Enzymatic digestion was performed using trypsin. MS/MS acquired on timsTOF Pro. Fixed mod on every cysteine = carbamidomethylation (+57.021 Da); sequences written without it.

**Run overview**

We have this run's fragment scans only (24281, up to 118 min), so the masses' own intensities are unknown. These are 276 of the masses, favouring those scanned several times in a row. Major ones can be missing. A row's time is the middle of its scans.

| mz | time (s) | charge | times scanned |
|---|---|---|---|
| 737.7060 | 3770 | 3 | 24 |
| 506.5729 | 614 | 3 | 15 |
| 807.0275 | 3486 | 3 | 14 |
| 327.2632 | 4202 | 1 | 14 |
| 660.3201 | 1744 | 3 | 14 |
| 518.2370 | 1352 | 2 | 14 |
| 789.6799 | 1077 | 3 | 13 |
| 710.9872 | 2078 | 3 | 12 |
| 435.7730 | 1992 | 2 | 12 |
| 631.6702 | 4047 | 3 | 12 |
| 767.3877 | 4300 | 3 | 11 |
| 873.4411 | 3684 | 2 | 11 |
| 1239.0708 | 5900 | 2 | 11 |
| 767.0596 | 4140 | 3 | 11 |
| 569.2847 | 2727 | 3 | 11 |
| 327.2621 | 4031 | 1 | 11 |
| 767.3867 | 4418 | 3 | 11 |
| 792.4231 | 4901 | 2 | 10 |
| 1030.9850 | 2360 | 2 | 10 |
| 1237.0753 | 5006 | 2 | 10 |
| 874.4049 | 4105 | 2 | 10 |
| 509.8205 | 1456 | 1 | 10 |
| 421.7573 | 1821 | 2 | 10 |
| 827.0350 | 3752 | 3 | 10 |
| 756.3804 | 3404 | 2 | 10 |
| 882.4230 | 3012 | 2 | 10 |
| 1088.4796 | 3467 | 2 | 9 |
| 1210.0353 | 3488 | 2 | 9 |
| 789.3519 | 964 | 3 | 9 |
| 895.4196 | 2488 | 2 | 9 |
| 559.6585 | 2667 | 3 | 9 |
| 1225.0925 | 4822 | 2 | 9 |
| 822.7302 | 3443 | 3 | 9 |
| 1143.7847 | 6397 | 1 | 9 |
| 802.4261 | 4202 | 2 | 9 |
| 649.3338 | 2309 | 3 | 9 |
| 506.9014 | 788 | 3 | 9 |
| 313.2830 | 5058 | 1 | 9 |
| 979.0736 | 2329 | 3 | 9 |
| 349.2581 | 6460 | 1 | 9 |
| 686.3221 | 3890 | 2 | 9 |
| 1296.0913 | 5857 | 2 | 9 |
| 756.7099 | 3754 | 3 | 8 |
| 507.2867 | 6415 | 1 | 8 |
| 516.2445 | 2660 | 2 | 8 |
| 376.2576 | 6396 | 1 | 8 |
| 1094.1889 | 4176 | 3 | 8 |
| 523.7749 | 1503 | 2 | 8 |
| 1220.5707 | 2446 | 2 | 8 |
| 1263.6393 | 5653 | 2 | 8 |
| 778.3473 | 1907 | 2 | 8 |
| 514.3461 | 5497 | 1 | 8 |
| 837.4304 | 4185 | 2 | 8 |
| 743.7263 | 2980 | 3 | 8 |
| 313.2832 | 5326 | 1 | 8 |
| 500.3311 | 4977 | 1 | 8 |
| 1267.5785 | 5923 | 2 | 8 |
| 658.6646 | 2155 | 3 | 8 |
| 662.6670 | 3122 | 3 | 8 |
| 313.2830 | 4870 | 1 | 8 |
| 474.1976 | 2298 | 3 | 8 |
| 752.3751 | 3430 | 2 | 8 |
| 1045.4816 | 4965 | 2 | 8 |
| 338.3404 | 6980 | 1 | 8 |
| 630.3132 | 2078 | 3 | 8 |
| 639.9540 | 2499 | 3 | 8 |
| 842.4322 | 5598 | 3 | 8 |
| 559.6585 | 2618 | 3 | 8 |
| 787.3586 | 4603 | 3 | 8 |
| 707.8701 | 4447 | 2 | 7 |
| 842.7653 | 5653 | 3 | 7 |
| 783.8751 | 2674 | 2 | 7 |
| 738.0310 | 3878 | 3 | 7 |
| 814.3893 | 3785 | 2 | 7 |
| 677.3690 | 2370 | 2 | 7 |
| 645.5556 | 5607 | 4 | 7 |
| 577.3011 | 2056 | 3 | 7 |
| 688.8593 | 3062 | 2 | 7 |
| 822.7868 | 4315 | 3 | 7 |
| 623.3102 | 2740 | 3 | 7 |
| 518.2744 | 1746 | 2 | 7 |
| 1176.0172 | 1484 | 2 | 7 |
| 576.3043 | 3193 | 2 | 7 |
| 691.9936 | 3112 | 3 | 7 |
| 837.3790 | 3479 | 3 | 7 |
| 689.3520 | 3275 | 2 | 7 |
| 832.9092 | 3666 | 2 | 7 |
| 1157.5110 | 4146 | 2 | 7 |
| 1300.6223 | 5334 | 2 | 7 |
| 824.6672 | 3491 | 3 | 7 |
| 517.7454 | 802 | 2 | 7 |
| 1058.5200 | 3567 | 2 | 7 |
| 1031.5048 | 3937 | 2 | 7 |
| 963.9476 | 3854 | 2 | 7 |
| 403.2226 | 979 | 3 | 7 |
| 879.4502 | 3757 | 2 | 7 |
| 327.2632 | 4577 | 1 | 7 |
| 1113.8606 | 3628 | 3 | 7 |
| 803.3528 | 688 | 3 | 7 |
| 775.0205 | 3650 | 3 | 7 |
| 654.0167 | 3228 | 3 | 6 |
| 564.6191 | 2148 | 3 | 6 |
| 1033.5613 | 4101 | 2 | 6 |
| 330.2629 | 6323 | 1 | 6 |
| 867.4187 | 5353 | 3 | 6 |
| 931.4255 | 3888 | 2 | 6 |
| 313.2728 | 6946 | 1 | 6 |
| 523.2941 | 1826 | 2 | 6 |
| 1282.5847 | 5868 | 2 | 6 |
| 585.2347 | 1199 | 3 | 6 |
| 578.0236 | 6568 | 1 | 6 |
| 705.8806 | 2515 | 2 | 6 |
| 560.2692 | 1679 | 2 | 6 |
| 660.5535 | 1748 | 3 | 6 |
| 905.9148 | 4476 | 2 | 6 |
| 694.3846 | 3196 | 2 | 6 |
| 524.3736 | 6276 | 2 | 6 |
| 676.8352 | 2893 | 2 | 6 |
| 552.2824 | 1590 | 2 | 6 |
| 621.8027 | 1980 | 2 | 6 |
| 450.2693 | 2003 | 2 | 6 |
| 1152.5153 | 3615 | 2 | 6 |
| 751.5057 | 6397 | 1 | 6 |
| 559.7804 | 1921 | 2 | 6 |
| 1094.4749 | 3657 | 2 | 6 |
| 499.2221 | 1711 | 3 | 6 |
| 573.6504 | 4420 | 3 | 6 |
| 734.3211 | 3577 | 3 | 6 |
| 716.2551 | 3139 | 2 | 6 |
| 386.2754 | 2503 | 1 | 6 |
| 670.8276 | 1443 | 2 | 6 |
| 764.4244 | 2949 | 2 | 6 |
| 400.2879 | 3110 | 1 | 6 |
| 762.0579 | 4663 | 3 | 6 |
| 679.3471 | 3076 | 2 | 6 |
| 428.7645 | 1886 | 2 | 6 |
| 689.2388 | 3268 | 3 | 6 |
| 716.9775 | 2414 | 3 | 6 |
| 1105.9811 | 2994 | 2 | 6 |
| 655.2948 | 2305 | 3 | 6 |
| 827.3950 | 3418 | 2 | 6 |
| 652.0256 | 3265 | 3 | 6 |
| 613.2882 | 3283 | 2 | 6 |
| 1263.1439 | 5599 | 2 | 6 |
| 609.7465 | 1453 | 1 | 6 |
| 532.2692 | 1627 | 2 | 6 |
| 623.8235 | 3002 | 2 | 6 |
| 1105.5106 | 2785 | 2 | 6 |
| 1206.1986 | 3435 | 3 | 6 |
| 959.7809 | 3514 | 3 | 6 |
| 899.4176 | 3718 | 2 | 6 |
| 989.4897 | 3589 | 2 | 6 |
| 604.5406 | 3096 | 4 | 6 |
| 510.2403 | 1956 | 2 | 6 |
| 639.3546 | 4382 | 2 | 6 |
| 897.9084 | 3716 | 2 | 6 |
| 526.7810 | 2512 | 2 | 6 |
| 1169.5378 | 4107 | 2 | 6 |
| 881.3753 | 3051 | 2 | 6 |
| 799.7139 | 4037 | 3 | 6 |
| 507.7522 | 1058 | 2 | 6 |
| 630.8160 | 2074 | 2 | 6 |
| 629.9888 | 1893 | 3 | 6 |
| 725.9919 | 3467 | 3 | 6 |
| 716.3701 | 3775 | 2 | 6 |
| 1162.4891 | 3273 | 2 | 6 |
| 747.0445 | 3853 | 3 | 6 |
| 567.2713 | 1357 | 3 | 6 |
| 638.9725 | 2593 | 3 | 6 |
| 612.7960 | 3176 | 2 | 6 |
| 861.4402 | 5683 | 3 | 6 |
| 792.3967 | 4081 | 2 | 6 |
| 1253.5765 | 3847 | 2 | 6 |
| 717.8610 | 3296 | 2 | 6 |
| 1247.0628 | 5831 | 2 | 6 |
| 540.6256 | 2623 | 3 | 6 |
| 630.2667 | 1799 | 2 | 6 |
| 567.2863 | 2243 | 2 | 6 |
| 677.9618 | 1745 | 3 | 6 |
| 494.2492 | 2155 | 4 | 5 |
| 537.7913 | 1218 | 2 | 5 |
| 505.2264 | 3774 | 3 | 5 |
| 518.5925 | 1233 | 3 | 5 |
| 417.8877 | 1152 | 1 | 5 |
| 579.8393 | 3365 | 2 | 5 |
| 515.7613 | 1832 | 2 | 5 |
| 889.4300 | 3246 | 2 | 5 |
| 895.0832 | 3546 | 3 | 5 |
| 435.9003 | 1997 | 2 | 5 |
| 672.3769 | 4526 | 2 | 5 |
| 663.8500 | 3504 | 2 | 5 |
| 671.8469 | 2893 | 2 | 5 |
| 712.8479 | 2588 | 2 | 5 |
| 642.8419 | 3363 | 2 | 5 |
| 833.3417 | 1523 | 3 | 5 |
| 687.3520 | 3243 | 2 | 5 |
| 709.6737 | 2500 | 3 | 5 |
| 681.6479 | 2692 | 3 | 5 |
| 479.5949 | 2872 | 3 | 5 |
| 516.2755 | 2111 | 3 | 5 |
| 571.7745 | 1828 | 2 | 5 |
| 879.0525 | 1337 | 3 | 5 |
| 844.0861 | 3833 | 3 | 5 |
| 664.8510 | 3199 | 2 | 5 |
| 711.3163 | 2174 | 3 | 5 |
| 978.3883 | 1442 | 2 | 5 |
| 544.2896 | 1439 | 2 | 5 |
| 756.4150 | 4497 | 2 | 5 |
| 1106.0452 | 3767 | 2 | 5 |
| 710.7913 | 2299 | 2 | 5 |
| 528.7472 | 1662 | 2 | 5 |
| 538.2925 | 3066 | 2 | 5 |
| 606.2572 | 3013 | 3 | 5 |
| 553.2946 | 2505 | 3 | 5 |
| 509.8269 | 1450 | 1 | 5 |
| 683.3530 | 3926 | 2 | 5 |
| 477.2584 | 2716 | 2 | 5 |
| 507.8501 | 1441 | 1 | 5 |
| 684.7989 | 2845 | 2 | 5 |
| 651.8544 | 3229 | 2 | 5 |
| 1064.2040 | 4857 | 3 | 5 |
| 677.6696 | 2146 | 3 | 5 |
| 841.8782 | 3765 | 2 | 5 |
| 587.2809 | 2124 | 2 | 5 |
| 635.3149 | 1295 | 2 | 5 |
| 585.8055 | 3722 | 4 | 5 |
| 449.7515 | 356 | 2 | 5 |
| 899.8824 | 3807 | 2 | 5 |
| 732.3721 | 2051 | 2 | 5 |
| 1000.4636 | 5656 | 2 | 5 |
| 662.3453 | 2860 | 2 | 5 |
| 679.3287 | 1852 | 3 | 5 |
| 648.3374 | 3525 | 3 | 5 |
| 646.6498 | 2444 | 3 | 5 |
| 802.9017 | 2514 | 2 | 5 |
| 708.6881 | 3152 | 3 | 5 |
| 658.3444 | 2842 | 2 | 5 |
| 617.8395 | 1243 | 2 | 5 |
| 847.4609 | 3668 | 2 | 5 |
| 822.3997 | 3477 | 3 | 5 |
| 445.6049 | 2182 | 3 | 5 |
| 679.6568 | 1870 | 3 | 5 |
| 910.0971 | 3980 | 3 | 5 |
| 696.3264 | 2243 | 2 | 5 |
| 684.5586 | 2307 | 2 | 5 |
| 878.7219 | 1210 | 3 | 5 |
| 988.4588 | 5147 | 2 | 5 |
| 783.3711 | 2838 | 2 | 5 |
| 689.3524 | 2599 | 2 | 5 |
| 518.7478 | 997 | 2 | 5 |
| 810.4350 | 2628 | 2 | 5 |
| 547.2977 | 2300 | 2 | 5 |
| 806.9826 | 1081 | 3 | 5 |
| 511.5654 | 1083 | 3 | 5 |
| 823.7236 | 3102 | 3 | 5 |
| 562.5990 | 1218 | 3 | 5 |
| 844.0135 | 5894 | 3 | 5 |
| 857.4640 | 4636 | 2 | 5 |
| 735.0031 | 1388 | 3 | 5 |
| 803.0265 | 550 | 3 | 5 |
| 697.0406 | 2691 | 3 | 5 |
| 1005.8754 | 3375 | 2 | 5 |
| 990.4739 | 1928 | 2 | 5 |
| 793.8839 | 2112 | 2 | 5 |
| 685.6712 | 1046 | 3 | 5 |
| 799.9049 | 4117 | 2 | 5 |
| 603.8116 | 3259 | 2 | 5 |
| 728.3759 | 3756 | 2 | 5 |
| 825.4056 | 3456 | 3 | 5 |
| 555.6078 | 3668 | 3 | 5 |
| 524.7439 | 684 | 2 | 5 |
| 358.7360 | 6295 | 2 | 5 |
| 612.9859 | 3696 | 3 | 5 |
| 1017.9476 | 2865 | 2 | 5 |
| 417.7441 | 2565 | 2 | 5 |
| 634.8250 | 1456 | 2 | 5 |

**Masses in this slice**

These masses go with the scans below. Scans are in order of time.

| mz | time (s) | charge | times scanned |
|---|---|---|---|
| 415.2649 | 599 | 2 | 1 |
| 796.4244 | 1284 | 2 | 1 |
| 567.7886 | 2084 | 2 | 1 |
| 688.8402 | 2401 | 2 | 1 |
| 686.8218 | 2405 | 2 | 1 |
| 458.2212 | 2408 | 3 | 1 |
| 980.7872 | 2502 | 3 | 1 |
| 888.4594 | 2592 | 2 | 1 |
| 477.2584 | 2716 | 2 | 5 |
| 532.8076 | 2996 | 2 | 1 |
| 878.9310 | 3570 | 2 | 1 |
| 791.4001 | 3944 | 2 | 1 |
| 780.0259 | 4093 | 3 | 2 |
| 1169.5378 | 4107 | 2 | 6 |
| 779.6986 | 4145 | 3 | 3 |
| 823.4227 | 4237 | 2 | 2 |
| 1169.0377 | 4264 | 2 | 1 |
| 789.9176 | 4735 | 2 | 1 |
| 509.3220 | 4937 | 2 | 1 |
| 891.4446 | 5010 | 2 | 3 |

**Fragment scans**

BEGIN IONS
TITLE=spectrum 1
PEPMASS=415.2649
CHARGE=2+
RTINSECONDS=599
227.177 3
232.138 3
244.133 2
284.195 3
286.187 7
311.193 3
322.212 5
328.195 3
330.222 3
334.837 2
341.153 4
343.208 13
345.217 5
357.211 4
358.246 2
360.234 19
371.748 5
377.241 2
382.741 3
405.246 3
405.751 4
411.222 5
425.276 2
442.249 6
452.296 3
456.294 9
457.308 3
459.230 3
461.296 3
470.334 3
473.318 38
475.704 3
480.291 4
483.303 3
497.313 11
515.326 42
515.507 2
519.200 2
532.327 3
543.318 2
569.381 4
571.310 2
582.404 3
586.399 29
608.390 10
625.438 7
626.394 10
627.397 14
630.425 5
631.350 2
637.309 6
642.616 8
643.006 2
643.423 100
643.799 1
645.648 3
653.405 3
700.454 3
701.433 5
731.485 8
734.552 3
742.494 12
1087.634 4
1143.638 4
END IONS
Peak annotations:
- y6+, 643.42
- y4+, 473.32
- y5+, 586.40
- y3+, 360.23
- y3-NH3+, 343.21
- y7+, 742.49
- y6-NH3+, 626.39
- y4-NH3+, 456.29
- y2-NH3+, 286.19
- y6++, 322.21
- y7++, 371.75
- y5-NH3+, 569.38
- b4+, 357.21
- int. GLI, 284.20
- b3+, 244.13
Best hit: SVGLIGRK (99%)

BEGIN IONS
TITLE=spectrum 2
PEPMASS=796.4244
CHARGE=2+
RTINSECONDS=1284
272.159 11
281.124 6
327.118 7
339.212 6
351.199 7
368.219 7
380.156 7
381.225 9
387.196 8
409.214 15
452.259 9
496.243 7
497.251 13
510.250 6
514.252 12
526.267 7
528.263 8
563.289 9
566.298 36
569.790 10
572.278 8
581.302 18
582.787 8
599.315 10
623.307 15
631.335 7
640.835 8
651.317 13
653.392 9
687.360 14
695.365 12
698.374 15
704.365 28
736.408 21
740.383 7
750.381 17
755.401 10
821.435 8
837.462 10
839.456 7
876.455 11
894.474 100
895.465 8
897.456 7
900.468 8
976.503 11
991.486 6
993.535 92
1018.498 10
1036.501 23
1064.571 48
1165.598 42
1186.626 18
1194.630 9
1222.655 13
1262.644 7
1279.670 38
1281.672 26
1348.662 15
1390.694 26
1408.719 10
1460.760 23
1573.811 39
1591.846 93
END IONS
Peak annotations:
- y9+, 894.47
- precursor+, 1591.85
- y10+, 993.54
- y11+, 1064.57
- y14+, 1279.67
- y5+, 566.30
- y15++, 704.37
- y15-NH3+, 1390.69
- y16-H2O+, 1460.76
- y7+, 736.41
- b7-H2O+, 581.30
- b8+, 698.37
- b5-H2O+, 409.21
- y13+, 1222.66
- y15-H2O++, 695.37
- int. TAV, 272.16
- y10-NH3+, 976.50
- y9-H2O+, 876.46
- b9+, 755.40
- y8+, 837.46
- b7+, 599.32
- b14-NH3+, 1194.63
- y3+, 381.23
- y4+, 452.26
- b11-H2O+, 895.47
- y14-NH3+, 1262.64
- y14-H2O++, 631.34
Best hit: LAQGGTAVGTGINAHPK (99%)

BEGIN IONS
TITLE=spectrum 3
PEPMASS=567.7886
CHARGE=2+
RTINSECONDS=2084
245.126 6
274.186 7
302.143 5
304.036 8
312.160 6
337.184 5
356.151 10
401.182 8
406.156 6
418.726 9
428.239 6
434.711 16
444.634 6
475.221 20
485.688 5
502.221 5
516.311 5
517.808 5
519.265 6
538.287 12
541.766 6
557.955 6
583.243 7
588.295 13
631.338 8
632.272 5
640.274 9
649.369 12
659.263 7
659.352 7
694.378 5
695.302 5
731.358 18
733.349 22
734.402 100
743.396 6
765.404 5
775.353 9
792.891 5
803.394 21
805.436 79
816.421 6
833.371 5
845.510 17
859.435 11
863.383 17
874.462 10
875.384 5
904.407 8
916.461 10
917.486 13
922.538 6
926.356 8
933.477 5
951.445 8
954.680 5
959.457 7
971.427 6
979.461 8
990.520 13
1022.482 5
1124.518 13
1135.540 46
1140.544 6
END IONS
Peak annotations: no assignments
Best hit: unidentified

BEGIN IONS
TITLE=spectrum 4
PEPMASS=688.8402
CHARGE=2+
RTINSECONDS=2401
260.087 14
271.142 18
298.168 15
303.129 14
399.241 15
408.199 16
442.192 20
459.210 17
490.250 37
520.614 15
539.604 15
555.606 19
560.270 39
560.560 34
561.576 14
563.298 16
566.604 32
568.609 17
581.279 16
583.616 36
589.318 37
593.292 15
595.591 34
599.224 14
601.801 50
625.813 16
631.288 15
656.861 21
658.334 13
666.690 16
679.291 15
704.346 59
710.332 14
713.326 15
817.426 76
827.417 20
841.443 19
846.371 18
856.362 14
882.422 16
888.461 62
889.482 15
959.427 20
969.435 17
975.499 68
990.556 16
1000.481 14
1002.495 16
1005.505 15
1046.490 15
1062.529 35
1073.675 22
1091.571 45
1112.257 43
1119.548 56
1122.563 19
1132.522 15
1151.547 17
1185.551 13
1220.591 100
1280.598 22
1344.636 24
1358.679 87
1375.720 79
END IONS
Peak annotations:
- y12+, 1220.59
- y7+, 817.43
- y9+, 975.50
- y8+, 888.46
- y6+, 704.35
- y11+, 1119.55
- y12-H2O++, 601.80
- b7+, 560.27
- y5+, 589.32
- y4+, 490.25
- y10+, 1062.53
- int. GSSA, 303.13
Best hit: GVTGSSALDVDEVK (99%)

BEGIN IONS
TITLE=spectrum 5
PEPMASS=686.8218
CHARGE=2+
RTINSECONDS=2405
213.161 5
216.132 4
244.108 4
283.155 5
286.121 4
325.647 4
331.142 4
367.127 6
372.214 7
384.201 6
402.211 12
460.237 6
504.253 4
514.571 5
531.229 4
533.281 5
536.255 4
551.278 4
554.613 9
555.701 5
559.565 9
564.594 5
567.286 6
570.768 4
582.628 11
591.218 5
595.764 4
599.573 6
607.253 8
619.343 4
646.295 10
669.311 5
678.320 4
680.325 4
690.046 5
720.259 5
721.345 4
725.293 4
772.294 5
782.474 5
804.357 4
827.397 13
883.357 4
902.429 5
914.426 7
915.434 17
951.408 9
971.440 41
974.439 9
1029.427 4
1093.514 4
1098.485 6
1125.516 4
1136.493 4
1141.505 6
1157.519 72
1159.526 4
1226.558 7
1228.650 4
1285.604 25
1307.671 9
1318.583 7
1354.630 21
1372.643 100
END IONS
Peak annotations:
- precursor+, 1372.64
- y9+, 1157.52
- y8+, 971.44
- y10+, 1285.60
- y6+, 827.40
- b3+, 402.21
- b8+, 951.41
- y7+, 914.43
- b10+, 1226.56
- b9+, 1098.49
- b3-H2O+, 384.20
- y4-H2O+, 533.28
- y4+, 551.28
- y5+, 680.33
- b7-H2O+, 804.36
- precursor-NH3++, 678.32
- b2+, 216.13
Best hit: SKWGSFEEFQK (99%)

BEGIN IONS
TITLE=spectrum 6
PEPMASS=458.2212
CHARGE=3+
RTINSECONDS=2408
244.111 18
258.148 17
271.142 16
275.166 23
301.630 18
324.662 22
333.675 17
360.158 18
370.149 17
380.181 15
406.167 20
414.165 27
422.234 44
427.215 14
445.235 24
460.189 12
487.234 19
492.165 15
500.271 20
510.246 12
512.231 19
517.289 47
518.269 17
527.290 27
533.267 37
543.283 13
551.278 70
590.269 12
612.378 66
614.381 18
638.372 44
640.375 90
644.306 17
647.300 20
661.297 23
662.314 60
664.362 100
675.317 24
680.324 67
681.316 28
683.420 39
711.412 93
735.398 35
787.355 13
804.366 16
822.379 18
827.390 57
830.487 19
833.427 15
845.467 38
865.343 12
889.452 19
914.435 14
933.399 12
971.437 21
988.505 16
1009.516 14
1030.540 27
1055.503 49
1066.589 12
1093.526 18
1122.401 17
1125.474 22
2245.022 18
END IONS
The same neutral mass as scan 5, in a different charge state and at about the same time. Recurring here: scan 5's y4+, y5+, y6+, y7+ and y8+.
Peak annotations:
- y4+, 551.28
- y5+, 680.32
- y5-H2O+, 662.31
- y6+, 827.39
- y3+, 422.23
- y4-H2O+, 533.27
- b6-H2O+, 675.32
- y2+, 275.17
- y8+, 971.44
- b7+, 822.38
- y2-NH3+, 258.15
- b7-H2O+, 804.37
- y7+, 914.44
- b8-H2O+, 933.40
Best hit: SKWGSFEEFQK (99%)

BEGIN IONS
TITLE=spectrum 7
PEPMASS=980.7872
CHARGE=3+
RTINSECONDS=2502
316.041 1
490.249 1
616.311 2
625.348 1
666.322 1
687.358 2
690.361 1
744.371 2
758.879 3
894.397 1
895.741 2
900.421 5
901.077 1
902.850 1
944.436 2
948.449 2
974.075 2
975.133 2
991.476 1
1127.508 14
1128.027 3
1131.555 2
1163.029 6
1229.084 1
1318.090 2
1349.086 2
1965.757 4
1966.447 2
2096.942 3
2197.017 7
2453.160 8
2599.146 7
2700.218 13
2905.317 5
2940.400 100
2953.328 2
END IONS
Peak annotations: no assignments
Best hit: no reliable match

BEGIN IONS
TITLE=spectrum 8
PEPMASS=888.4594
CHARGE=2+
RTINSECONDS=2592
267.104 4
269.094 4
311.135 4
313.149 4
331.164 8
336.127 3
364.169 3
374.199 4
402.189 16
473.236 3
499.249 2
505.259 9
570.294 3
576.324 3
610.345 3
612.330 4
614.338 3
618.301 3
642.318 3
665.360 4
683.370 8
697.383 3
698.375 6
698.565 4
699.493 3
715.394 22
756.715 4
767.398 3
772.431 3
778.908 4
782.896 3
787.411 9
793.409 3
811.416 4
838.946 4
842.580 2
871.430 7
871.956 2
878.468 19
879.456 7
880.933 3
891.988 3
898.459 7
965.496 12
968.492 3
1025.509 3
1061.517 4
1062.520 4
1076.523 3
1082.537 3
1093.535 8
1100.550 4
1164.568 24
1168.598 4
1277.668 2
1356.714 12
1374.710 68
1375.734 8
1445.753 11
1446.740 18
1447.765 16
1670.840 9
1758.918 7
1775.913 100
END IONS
Peak annotations:
- precursor+, 1775.91
- y12+, 1374.71
- y10+, 1164.57
- y6+, 715.39
- y7+, 878.47
- b4+, 402.19
- y12-H2O+, 1356.71
- y8+, 965.50
- y13+, 1445.75
- y4+, 505.26
- y14++, 787.41
- b3+, 331.16
- y9+, 1093.54
- b7+, 683.37
- precursor-H2O++, 879.46
- b9+, 898.46
- y6-NH3+, 698.38
- b10+ iso1, 1062.52
- y14-NH3++, 778.91
- b8+, 811.42
- b10+, 1061.52
- a4+, 374.20
- b3-H2O+, 313.15
- b6+, 612.33
- b7-H2O+, 665.36
- b8-H2O+, 793.41
- y9-NH3+, 1076.52
- y6-H2O+, 697.38
- b5+, 499.25
- y11+, 1277.67
Best hit: TTQAPIAQSYPLTEQK (99%)

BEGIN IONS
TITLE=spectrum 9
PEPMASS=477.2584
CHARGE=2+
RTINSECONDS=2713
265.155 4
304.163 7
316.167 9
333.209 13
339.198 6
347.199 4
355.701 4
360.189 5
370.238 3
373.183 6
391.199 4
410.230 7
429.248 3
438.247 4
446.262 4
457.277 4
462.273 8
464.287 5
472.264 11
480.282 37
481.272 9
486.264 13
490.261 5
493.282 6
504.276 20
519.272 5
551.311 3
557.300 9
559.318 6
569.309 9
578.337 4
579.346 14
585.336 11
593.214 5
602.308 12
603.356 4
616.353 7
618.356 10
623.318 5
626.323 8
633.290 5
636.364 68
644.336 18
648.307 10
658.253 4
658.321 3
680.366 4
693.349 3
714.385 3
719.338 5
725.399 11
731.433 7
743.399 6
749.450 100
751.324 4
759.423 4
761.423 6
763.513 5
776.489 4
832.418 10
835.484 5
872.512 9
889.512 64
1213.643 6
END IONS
Peak annotations:
- y7+, 749.45
- y6+, 636.36
- y4+, 480.28
- b7-CH4SO+, 644.34
- y5+, 579.35
- y3+, 333.21
- y6-H2O+, 618.36
- b6-CH4SO+, 557.30
- y4-H2O+, 462.27
- int. GVF, 304.16
- y7-H2O+, 731.43
- b8-CH4SO+, 743.40
Best hit: GM(ox)LGVFSVK (99%)

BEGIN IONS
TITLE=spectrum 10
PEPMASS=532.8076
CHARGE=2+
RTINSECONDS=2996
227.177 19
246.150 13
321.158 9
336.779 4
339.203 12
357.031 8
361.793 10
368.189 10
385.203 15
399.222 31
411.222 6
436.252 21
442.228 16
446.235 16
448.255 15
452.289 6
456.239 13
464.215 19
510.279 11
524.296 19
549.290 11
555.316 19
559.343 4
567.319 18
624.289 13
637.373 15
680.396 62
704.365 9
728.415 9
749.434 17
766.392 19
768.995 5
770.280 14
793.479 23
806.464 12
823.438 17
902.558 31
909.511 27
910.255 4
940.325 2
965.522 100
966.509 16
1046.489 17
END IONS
Peak annotations:
- y9+, 965.52
- y6+, 680.40
- int. GDIL, 399.22
- y7+, 793.48
- precursor-NH3++, 524.30
- b6+, 555.32
- y5+, 567.32
- b4+, 385.20
- y3+, 411.22
Best hit: VGDILGVYTK (90%)

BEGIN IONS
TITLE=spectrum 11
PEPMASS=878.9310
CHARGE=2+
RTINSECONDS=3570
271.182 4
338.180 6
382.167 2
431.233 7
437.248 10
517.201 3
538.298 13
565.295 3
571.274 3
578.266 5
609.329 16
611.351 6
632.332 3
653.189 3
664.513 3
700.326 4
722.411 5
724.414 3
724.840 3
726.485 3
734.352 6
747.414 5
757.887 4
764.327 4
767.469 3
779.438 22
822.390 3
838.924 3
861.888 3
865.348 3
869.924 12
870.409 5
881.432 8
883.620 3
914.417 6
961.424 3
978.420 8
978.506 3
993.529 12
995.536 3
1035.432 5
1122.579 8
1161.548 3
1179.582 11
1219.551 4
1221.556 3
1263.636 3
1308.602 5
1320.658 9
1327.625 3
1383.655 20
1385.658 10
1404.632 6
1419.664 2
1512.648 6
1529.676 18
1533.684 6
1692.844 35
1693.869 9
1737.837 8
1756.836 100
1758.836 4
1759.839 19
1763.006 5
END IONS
Peak annotations:
- y7+, 779.44
- y13+, 1383.66
- y5+, 609.33
- y4+, 538.30
- y9+, 993.53
- precursor-H2O++, 869.92
- y11+, 1179.58
- y3+, 437.25
- b9+, 978.42
- y10+, 1122.58
- b4+, 431.23
- y2+, 338.18
- b9-CH4SO+, 914.42
- y14-H2O+, 1512.65
- b5+, 578.27
- precursor-NH3++, 870.41
- y6+, 722.41
- y12-H2O+, 1308.60
- b10+, 1035.43
- b12+, 1219.55
- b7-CH4SO+, 700.33
- b7+, 764.33
- y15++, 822.39
- b14+, 1419.66
Best hit: LLM(ox)GM(ox)GEDVGLATVYR (99%)

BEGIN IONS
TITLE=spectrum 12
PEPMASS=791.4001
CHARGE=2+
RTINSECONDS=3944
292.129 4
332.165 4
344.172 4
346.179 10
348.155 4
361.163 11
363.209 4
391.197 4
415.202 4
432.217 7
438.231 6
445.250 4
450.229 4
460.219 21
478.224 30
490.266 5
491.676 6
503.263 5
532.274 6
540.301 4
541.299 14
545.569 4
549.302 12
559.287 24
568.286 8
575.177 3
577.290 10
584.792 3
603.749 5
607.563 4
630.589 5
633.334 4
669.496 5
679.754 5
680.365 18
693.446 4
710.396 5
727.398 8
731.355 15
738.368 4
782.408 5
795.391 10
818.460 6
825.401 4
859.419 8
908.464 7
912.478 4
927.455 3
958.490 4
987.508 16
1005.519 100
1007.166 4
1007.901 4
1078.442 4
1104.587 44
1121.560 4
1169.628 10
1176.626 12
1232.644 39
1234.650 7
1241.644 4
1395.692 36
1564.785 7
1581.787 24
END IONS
Peak annotations:
- y8+, 1005.52
- y9+, 1104.59
- y11+, 1232.64
- y12+, 1395.69
- b5+, 478.22
- b6-H2O+, 559.29
- b5-H2O+, 460.22
- y5+, 680.37
- y8-H2O+, 987.51
- int. PIDELY, 731.36
- a6+, 549.30
- b6+, 577.29
- y6+, 795.39
- y7+, 908.46
- y3+, 438.23
- precursor-H2O++, 782.41
- y8++, 503.26
- a5+, 450.23
- int. YQ, 292.13
- b3-H2O+, 332.17
- int. VYGA, 391.20
Best hit: SVYGAVPIDELYQK (99%)

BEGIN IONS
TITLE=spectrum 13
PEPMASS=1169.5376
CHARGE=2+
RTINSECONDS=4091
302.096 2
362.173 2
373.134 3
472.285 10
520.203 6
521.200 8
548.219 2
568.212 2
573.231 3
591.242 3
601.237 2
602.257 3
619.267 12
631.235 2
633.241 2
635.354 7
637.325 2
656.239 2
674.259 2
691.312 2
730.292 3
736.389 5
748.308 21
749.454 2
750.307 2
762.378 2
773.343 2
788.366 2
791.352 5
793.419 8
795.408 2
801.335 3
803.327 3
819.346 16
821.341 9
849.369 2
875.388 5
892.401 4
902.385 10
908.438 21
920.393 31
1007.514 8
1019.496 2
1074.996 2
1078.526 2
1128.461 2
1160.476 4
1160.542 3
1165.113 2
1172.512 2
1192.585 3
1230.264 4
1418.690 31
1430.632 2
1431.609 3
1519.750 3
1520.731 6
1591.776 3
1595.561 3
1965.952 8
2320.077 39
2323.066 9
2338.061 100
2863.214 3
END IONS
Peak annotations:
- precursor+, 2338.06
- y13+, 1418.69
- b9+, 920.39
- b7+, 748.31
- y8+, 908.44
- b8+, 819.35
- b6+, 619.27
- b9-H2O+, 902.39
- y4+, 472.29
- y7+, 793.42
- y18+, 1965.95
- y9+, 1007.51
- y5+, 635.35
- b5+, 520.20
- a8+, 791.35
- y6+, 736.39
- a9+, 892.40
- b7-H2O+, 730.29
- b4+, 373.13
- y11+, 1192.59
- y14+, 1519.75
- b8-H2O+, 801.34
- precursor-H2O++, 1160.54
- y20-NH3++, 1075.00
- b14+, 1430.63
- b3+, 302.10
- b11-H2O+, 1128.46
- y10+, 1078.53
Best hit: DGEAFVEATPENAVN(deam)GTYPLSR (99%)

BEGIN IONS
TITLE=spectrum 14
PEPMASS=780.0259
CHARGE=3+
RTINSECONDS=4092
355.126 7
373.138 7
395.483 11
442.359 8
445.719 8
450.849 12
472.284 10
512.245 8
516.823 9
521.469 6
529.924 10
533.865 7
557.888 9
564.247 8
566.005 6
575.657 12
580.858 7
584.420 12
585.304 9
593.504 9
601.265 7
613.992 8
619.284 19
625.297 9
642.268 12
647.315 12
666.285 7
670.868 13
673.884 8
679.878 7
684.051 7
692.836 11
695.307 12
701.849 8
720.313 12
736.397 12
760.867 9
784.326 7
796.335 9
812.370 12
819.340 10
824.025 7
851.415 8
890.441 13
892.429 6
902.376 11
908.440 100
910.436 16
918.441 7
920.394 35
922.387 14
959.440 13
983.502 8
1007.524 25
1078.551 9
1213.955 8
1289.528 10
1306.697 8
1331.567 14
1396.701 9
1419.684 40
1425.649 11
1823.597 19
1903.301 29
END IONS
Same neutral mass as scan 13, at another charge and at about the same time. Recurring here: that scan's b4+, b8+, b9+, y4+, y6+, y8+ and y9+.
Peak annotations:
- y8+, 908.44
- b9+, 920.39
- y9+, 1007.52
- b6+, 619.28
- b13+, 1331.57
- y8-H2O+, 890.44
- y6+, 736.40
- b9-H2O+, 902.38
- b8+, 819.34
- y4+, 472.28
- y10+, 1078.55
- y8-H2O++, 445.72
- y16-H2O++, 851.42
- b4+, 373.14
- b4-H2O+, 355.13
- b6-H2O+, 601.27
Best hit: DGEAFVEATPENAVN(deam)GTYPLSR (90%)

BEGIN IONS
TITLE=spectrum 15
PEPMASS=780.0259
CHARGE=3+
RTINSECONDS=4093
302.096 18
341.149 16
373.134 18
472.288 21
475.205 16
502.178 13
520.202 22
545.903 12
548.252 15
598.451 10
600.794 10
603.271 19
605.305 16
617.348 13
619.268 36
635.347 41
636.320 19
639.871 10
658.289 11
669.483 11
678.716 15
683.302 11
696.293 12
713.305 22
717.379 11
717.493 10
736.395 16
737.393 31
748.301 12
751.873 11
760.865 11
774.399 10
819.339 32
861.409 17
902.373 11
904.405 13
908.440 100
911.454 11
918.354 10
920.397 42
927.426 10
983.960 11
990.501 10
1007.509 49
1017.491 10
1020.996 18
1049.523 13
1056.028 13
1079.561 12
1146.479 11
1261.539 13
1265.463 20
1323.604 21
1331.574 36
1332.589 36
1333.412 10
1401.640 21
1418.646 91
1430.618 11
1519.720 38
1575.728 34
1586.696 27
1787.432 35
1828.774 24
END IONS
The same precursor as scan 14 and at about the same time. The peaks in common include that scan's b4+, b8+, b9+, b13+, y4+, y6+, y8+ and y9+.
Peak annotations:
- y8+, 908.44
- y9+, 1007.51
- b9+, 920.40
- y5+, 635.35
- y14+, 1519.72
- b6+, 619.27
- b13+ iso1, 1332.59
- b13+, 1331.57
- b8+, 819.34
- b5+, 520.20
- y4+, 472.29
- y13-NH3+, 1401.64
- b4+, 373.13
- b3+, 302.10
- y6+, 736.40
- y5-H2O+, 617.35
- b7+, 748.30
- b9-H2O+, 902.37
- b11+, 1146.48
- b14+, 1430.62
- y9-NH3+, 990.50
Best hit: DGEAFVEATPENAVN(deam)GTYPLSR (95%)

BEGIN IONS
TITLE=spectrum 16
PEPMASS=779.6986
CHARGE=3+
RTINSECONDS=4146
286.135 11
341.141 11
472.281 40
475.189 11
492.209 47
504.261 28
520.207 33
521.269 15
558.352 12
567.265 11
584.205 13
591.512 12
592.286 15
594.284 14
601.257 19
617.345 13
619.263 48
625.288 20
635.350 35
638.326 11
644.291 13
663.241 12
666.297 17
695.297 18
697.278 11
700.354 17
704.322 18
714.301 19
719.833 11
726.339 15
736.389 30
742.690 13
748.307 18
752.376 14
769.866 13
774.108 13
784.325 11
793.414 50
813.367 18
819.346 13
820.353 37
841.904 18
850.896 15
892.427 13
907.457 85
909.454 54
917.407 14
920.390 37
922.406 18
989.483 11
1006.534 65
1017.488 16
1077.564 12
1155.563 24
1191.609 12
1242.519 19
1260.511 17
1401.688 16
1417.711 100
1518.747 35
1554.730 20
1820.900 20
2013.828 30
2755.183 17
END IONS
Against scan 14, this peptide measures about 0.98 Da lighter. Shared peaks include scan 14's b8+, b9+, y4+ and y6+. Moved by the same mass: scan 14's y8+ to 907.46, y9+ to 1006.53, y10+ to 1077.56.
Peak annotations:
- y13+, 1417.71
- y8+, 907.46
- y9+, 1006.53
- y17++, 909.45
- y7+, 793.41
- b6+, 619.26
- a5+, 492.21
- y4+, 472.28
- b9+, 920.39
- y5+, 635.35
- y14+, 1518.75
- b5+, 520.21
- y6+, 736.39
- int. PENAVN, 625.29
- b12-H2O+, 1242.52
- b6-H2O+, 601.26
- b7+, 748.31
- y13-H2O++, 700.35
- b12+, 1260.51
- y16-H2O++, 850.90
- b8+, 819.35
- y5-H2O+, 617.35
- y10+, 1077.56
- y11+, 1191.61
- y9-NH3+, 989.48
- int. PEN, 341.14
Best hit: DGEAFVEATPENAVNGTYPLSR (99%)

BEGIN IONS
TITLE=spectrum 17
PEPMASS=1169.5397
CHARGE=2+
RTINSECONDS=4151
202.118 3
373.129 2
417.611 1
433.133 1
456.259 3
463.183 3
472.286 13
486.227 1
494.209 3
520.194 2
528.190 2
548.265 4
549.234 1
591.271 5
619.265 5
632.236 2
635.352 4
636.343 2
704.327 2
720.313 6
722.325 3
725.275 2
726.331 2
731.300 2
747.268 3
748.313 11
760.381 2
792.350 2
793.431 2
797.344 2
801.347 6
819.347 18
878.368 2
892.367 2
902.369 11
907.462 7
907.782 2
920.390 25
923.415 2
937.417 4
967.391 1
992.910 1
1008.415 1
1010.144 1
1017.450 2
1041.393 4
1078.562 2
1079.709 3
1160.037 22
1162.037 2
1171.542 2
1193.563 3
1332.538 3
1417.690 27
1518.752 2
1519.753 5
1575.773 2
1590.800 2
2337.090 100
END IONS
Peak annotations:
- precursor+, 2337.09
- y13+, 1417.69
- b9+, 920.39
- precursor-H2O++, 1160.04
- b8+, 819.35
- y4+, 472.29
- b7+, 748.31
- y8+, 907.46
- a7+, 720.31
- b8-H2O+, 801.35
- y14+ iso1, 1519.75
- b6+, 619.27
- a6+, 591.27
- y5+, 635.35
- b4+, 373.13
- b5+, 520.19
- b10+, 1017.45
- y14+, 1518.75
- y7+, 793.43
Best hit: DGEAFVEATPENAVNGTYPLSR selected as M+1 (45%); else DGEAFVEATPEN(deam)AVNGTYPLSR (25%); else DGEAFVEATPENAVN(deam)GTYPLSR (5%)

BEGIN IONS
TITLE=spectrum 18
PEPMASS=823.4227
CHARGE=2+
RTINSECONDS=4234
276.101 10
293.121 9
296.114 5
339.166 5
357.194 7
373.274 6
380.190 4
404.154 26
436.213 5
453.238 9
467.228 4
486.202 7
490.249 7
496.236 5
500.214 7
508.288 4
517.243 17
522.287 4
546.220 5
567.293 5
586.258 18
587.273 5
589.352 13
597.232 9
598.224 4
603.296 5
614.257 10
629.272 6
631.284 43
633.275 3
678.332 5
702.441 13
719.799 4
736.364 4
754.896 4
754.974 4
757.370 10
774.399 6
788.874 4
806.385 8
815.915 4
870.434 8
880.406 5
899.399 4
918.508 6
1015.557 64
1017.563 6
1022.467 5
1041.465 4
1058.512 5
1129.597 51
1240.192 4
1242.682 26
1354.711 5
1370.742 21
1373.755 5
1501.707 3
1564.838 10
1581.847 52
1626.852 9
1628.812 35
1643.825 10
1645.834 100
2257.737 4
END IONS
Peak annotations:
- precursor+, 1645.83
- y9+, 1015.56
- y10+, 1129.60
- b5+, 631.28
- y11+, 1242.68
- b3+, 404.15
- y12+, 1370.74
- b4+, 517.24
- y5+, 589.35
- y6+, 702.44
- b2+, 276.10
- b5-NH3+, 614.26
- b4-NH3+, 500.21
- y3+, 373.27
- y8+, 918.51
- b8-CH4SO+, 880.41
- y9++, 508.29
Best hit: M(ox)QQLNPSEISEILK (99%)

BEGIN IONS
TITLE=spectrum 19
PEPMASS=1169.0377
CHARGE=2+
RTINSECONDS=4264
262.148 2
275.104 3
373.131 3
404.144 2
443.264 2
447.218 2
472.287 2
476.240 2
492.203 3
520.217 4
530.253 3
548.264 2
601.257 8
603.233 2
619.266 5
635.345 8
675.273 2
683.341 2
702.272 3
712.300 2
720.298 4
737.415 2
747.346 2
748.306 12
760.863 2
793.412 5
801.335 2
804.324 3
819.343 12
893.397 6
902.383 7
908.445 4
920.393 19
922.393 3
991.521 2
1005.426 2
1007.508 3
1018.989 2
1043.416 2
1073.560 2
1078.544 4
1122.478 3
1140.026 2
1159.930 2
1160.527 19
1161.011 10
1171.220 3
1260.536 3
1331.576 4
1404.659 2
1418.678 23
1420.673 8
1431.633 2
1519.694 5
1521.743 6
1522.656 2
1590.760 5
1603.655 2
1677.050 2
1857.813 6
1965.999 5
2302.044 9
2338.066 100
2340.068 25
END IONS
The same neutral mass as scan 16, in a different charge state, but 2 min later. Recurring here: that scan's b6+, b7+, b8+, b9+, b12+, y4+, y5+ and y7+.
Peak annotations:
- b9+, 920.39
- precursor-NH3++, 1160.53
- b7+, 748.31
- b8+, 819.34
- b6-H2O+, 601.26
- y5+, 635.35
- b9-H2O+, 902.38
- b6+, 619.27
- y7+, 793.41
- b13+, 1331.58
- b4+, 373.13
- b12+, 1260.54
- b8-H2O+, 801.34
- int. EAFV, 447.22
- y4+, 472.29
- y2+, 262.15
Best hit: DGEAFVEATPENAVNGTYPLSR (99%)

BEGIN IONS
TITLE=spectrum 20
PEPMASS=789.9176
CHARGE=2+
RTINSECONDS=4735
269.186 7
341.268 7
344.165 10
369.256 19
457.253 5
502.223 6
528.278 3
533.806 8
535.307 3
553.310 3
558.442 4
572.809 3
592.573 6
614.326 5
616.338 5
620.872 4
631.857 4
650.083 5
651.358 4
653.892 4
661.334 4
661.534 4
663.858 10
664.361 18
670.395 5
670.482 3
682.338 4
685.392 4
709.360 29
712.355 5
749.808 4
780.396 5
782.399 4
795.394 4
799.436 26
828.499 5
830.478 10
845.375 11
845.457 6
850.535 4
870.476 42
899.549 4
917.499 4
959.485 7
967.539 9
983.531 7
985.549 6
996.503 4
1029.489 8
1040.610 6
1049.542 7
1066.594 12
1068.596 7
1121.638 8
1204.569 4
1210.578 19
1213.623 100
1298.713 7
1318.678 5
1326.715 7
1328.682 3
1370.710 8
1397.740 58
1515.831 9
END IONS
Peak annotations:
- b11+, 1213.62
- b13+, 1397.74
- b8+, 870.48
- y6+, 709.36
- b7+, 799.44
- b3+, 369.26
- y11+, 1210.58
- b10+, 1066.59
- b12++, 663.86
- b9+, 967.54
- b10++, 533.81
- a12+, 1298.71
- a3+, 341.27
- b12+, 1326.72
- int. PGFEA, 502.22
- b6+, 670.40
- y7+, 780.40
- b7-NH3+, 782.40
- int. PVM(ox)LA, 528.28
Best hit: RLVPGFEAPVM(ox)LAY (99%)

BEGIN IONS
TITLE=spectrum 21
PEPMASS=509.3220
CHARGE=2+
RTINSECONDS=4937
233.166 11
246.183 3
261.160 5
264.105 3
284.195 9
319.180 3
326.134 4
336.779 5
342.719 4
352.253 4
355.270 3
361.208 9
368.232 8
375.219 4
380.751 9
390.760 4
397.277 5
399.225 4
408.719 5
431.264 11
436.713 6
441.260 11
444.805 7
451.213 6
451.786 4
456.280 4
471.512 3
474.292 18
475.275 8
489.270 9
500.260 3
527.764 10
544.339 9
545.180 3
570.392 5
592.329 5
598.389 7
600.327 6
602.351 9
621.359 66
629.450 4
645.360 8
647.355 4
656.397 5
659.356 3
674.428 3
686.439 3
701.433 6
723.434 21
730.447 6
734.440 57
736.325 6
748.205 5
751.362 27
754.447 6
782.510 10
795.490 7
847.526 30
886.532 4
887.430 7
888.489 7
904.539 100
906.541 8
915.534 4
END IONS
Peak annotations:
- y8+, 904.54
- y5+, 621.36
- y6+, 734.44
- y7+, 847.53
- y4+, 474.29
- int. IF-CO, 233.17
- int. GLIF, 431.26
- b3+, 284.20
- b5+, 544.34
- y3+, 361.21
- int. IFLD, 489.27
- b7-H2O+, 754.45
- b4+, 397.28
- int. IF, 261.16
- y4-H2O+, 456.28
- y8-H2O+, 886.53
- y2+, 246.18
Best hit: LGLIFLDVK (99%)

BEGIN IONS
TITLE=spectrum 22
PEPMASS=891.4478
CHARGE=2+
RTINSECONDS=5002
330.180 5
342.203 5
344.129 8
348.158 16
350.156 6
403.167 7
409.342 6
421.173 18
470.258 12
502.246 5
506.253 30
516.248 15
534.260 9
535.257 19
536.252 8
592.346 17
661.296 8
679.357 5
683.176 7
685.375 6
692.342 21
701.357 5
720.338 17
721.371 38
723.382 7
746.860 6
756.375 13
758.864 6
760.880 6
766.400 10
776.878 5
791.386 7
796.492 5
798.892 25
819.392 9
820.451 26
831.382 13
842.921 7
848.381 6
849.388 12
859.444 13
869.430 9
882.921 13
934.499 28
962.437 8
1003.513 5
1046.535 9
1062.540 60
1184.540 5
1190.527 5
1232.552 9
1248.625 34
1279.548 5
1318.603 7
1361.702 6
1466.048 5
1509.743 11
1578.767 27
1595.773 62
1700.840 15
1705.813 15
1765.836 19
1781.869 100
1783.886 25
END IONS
Peak annotations:
- precursor+, 1781.87
- y13+, 1595.77
- y9+, 1062.54
- y6+, 721.37
- y10+, 1248.63
- y8+, 934.50
- y13-NH3+, 1578.77
- y7+, 820.45
- a6+, 692.34
- b4+, 421.17
- y5+, 592.35
- b6+, 720.34
- int. SM(ox)L, 348.16
- b5-H2O+, 516.25
- precursor-CH4SO++, 859.44
- precursor-NH3++, 882.92
- b7-NH3+, 831.38
- b5-CH4SO+, 470.26
- b5+, 534.26
- b8+, 962.44
- b4-H2O+, 403.17
- b11+, 1318.60
- b7+, 848.38
- y11+, 1361.70
- b10+, 1190.53
Best hit: SVSM(ox)LWQNVEQFAVK (99%)

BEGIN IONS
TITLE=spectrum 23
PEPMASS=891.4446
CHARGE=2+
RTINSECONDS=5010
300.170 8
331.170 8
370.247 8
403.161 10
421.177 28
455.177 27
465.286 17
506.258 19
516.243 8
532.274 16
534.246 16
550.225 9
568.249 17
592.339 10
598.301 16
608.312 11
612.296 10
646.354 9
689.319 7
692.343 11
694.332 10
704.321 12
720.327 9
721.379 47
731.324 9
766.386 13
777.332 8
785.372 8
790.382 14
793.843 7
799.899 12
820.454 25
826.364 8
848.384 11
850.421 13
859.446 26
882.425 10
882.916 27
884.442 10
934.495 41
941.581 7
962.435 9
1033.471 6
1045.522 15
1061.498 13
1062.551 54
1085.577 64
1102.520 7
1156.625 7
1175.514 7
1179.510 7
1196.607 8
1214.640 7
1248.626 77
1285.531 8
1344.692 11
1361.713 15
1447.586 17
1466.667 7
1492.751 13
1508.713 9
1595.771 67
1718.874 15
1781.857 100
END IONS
The same precursor as scan 22 and at about the same time. Recurring here: scan 22's y5+, y6+, y7+, y8+, y9+, y10+, y11+ and y13+.
Peak annotations:
- y10+, 1248.63
- y13+, 1595.77
- y9+, 1062.55
- y6+, 721.38
- y8+, 934.50
- b4+, 421.18
- precursor-NH3++, 882.92
- precursor-CH4SO++, 859.45
- y7+, 820.45
- a5+, 506.26
- b5+, 534.25
- y9-NH3+, 1045.52
- y11+, 1361.71
- b9+, 1061.50
- b7+, 848.38
- y11-NH3+, 1344.69
- precursor-H2O++, 882.43
- y5+, 592.34
- b4-H2O+, 403.16
- y12+, 1508.71
- b6+, 720.33
- b8+, 962.44
- b5-H2O+, 516.24
Best hit: SVSM(ox)LWQNVEQFAVK (99%)

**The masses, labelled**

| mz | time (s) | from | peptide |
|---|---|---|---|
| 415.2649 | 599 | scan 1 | SVGLIGRK |
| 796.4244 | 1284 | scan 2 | LAQGGTAVGTGINAHPK |
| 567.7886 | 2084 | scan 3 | not assigned |
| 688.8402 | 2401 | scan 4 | GVTGSSALDVDEVK |
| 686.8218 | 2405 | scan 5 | SKWGSFEEFQK |
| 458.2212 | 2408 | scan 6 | SKWGSFEEFQK |
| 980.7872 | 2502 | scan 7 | not assigned |
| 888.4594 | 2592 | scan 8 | TTQAPIAQSYPLTEQK |
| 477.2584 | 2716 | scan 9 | GM(ox)LGVFSVK |
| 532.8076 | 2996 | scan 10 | VGDILGVYTK |
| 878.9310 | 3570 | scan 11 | LLM(ox)GM(ox)GEDVGLATVYR |
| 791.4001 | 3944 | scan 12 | SVYGAVPIDELYQK |
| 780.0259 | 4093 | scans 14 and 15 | DGEAFVEATPENAVN(deam)GTYPLSR |
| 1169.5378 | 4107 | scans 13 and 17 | DGEAFVEATPENAVN(deam)GTYPLSR |
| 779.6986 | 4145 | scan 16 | DGEAFVEATPENAVNGTYPLSR |
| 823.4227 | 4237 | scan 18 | M(ox)QQLNPSEISEILK |
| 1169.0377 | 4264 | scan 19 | DGEAFVEATPENAVNGTYPLSR |
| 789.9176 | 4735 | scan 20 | RLVPGFEAPVM(ox)LAY |
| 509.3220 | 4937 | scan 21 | LGLIFLDVK |
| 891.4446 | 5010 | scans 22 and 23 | SVSM(ox)LWQNVEQFAVK |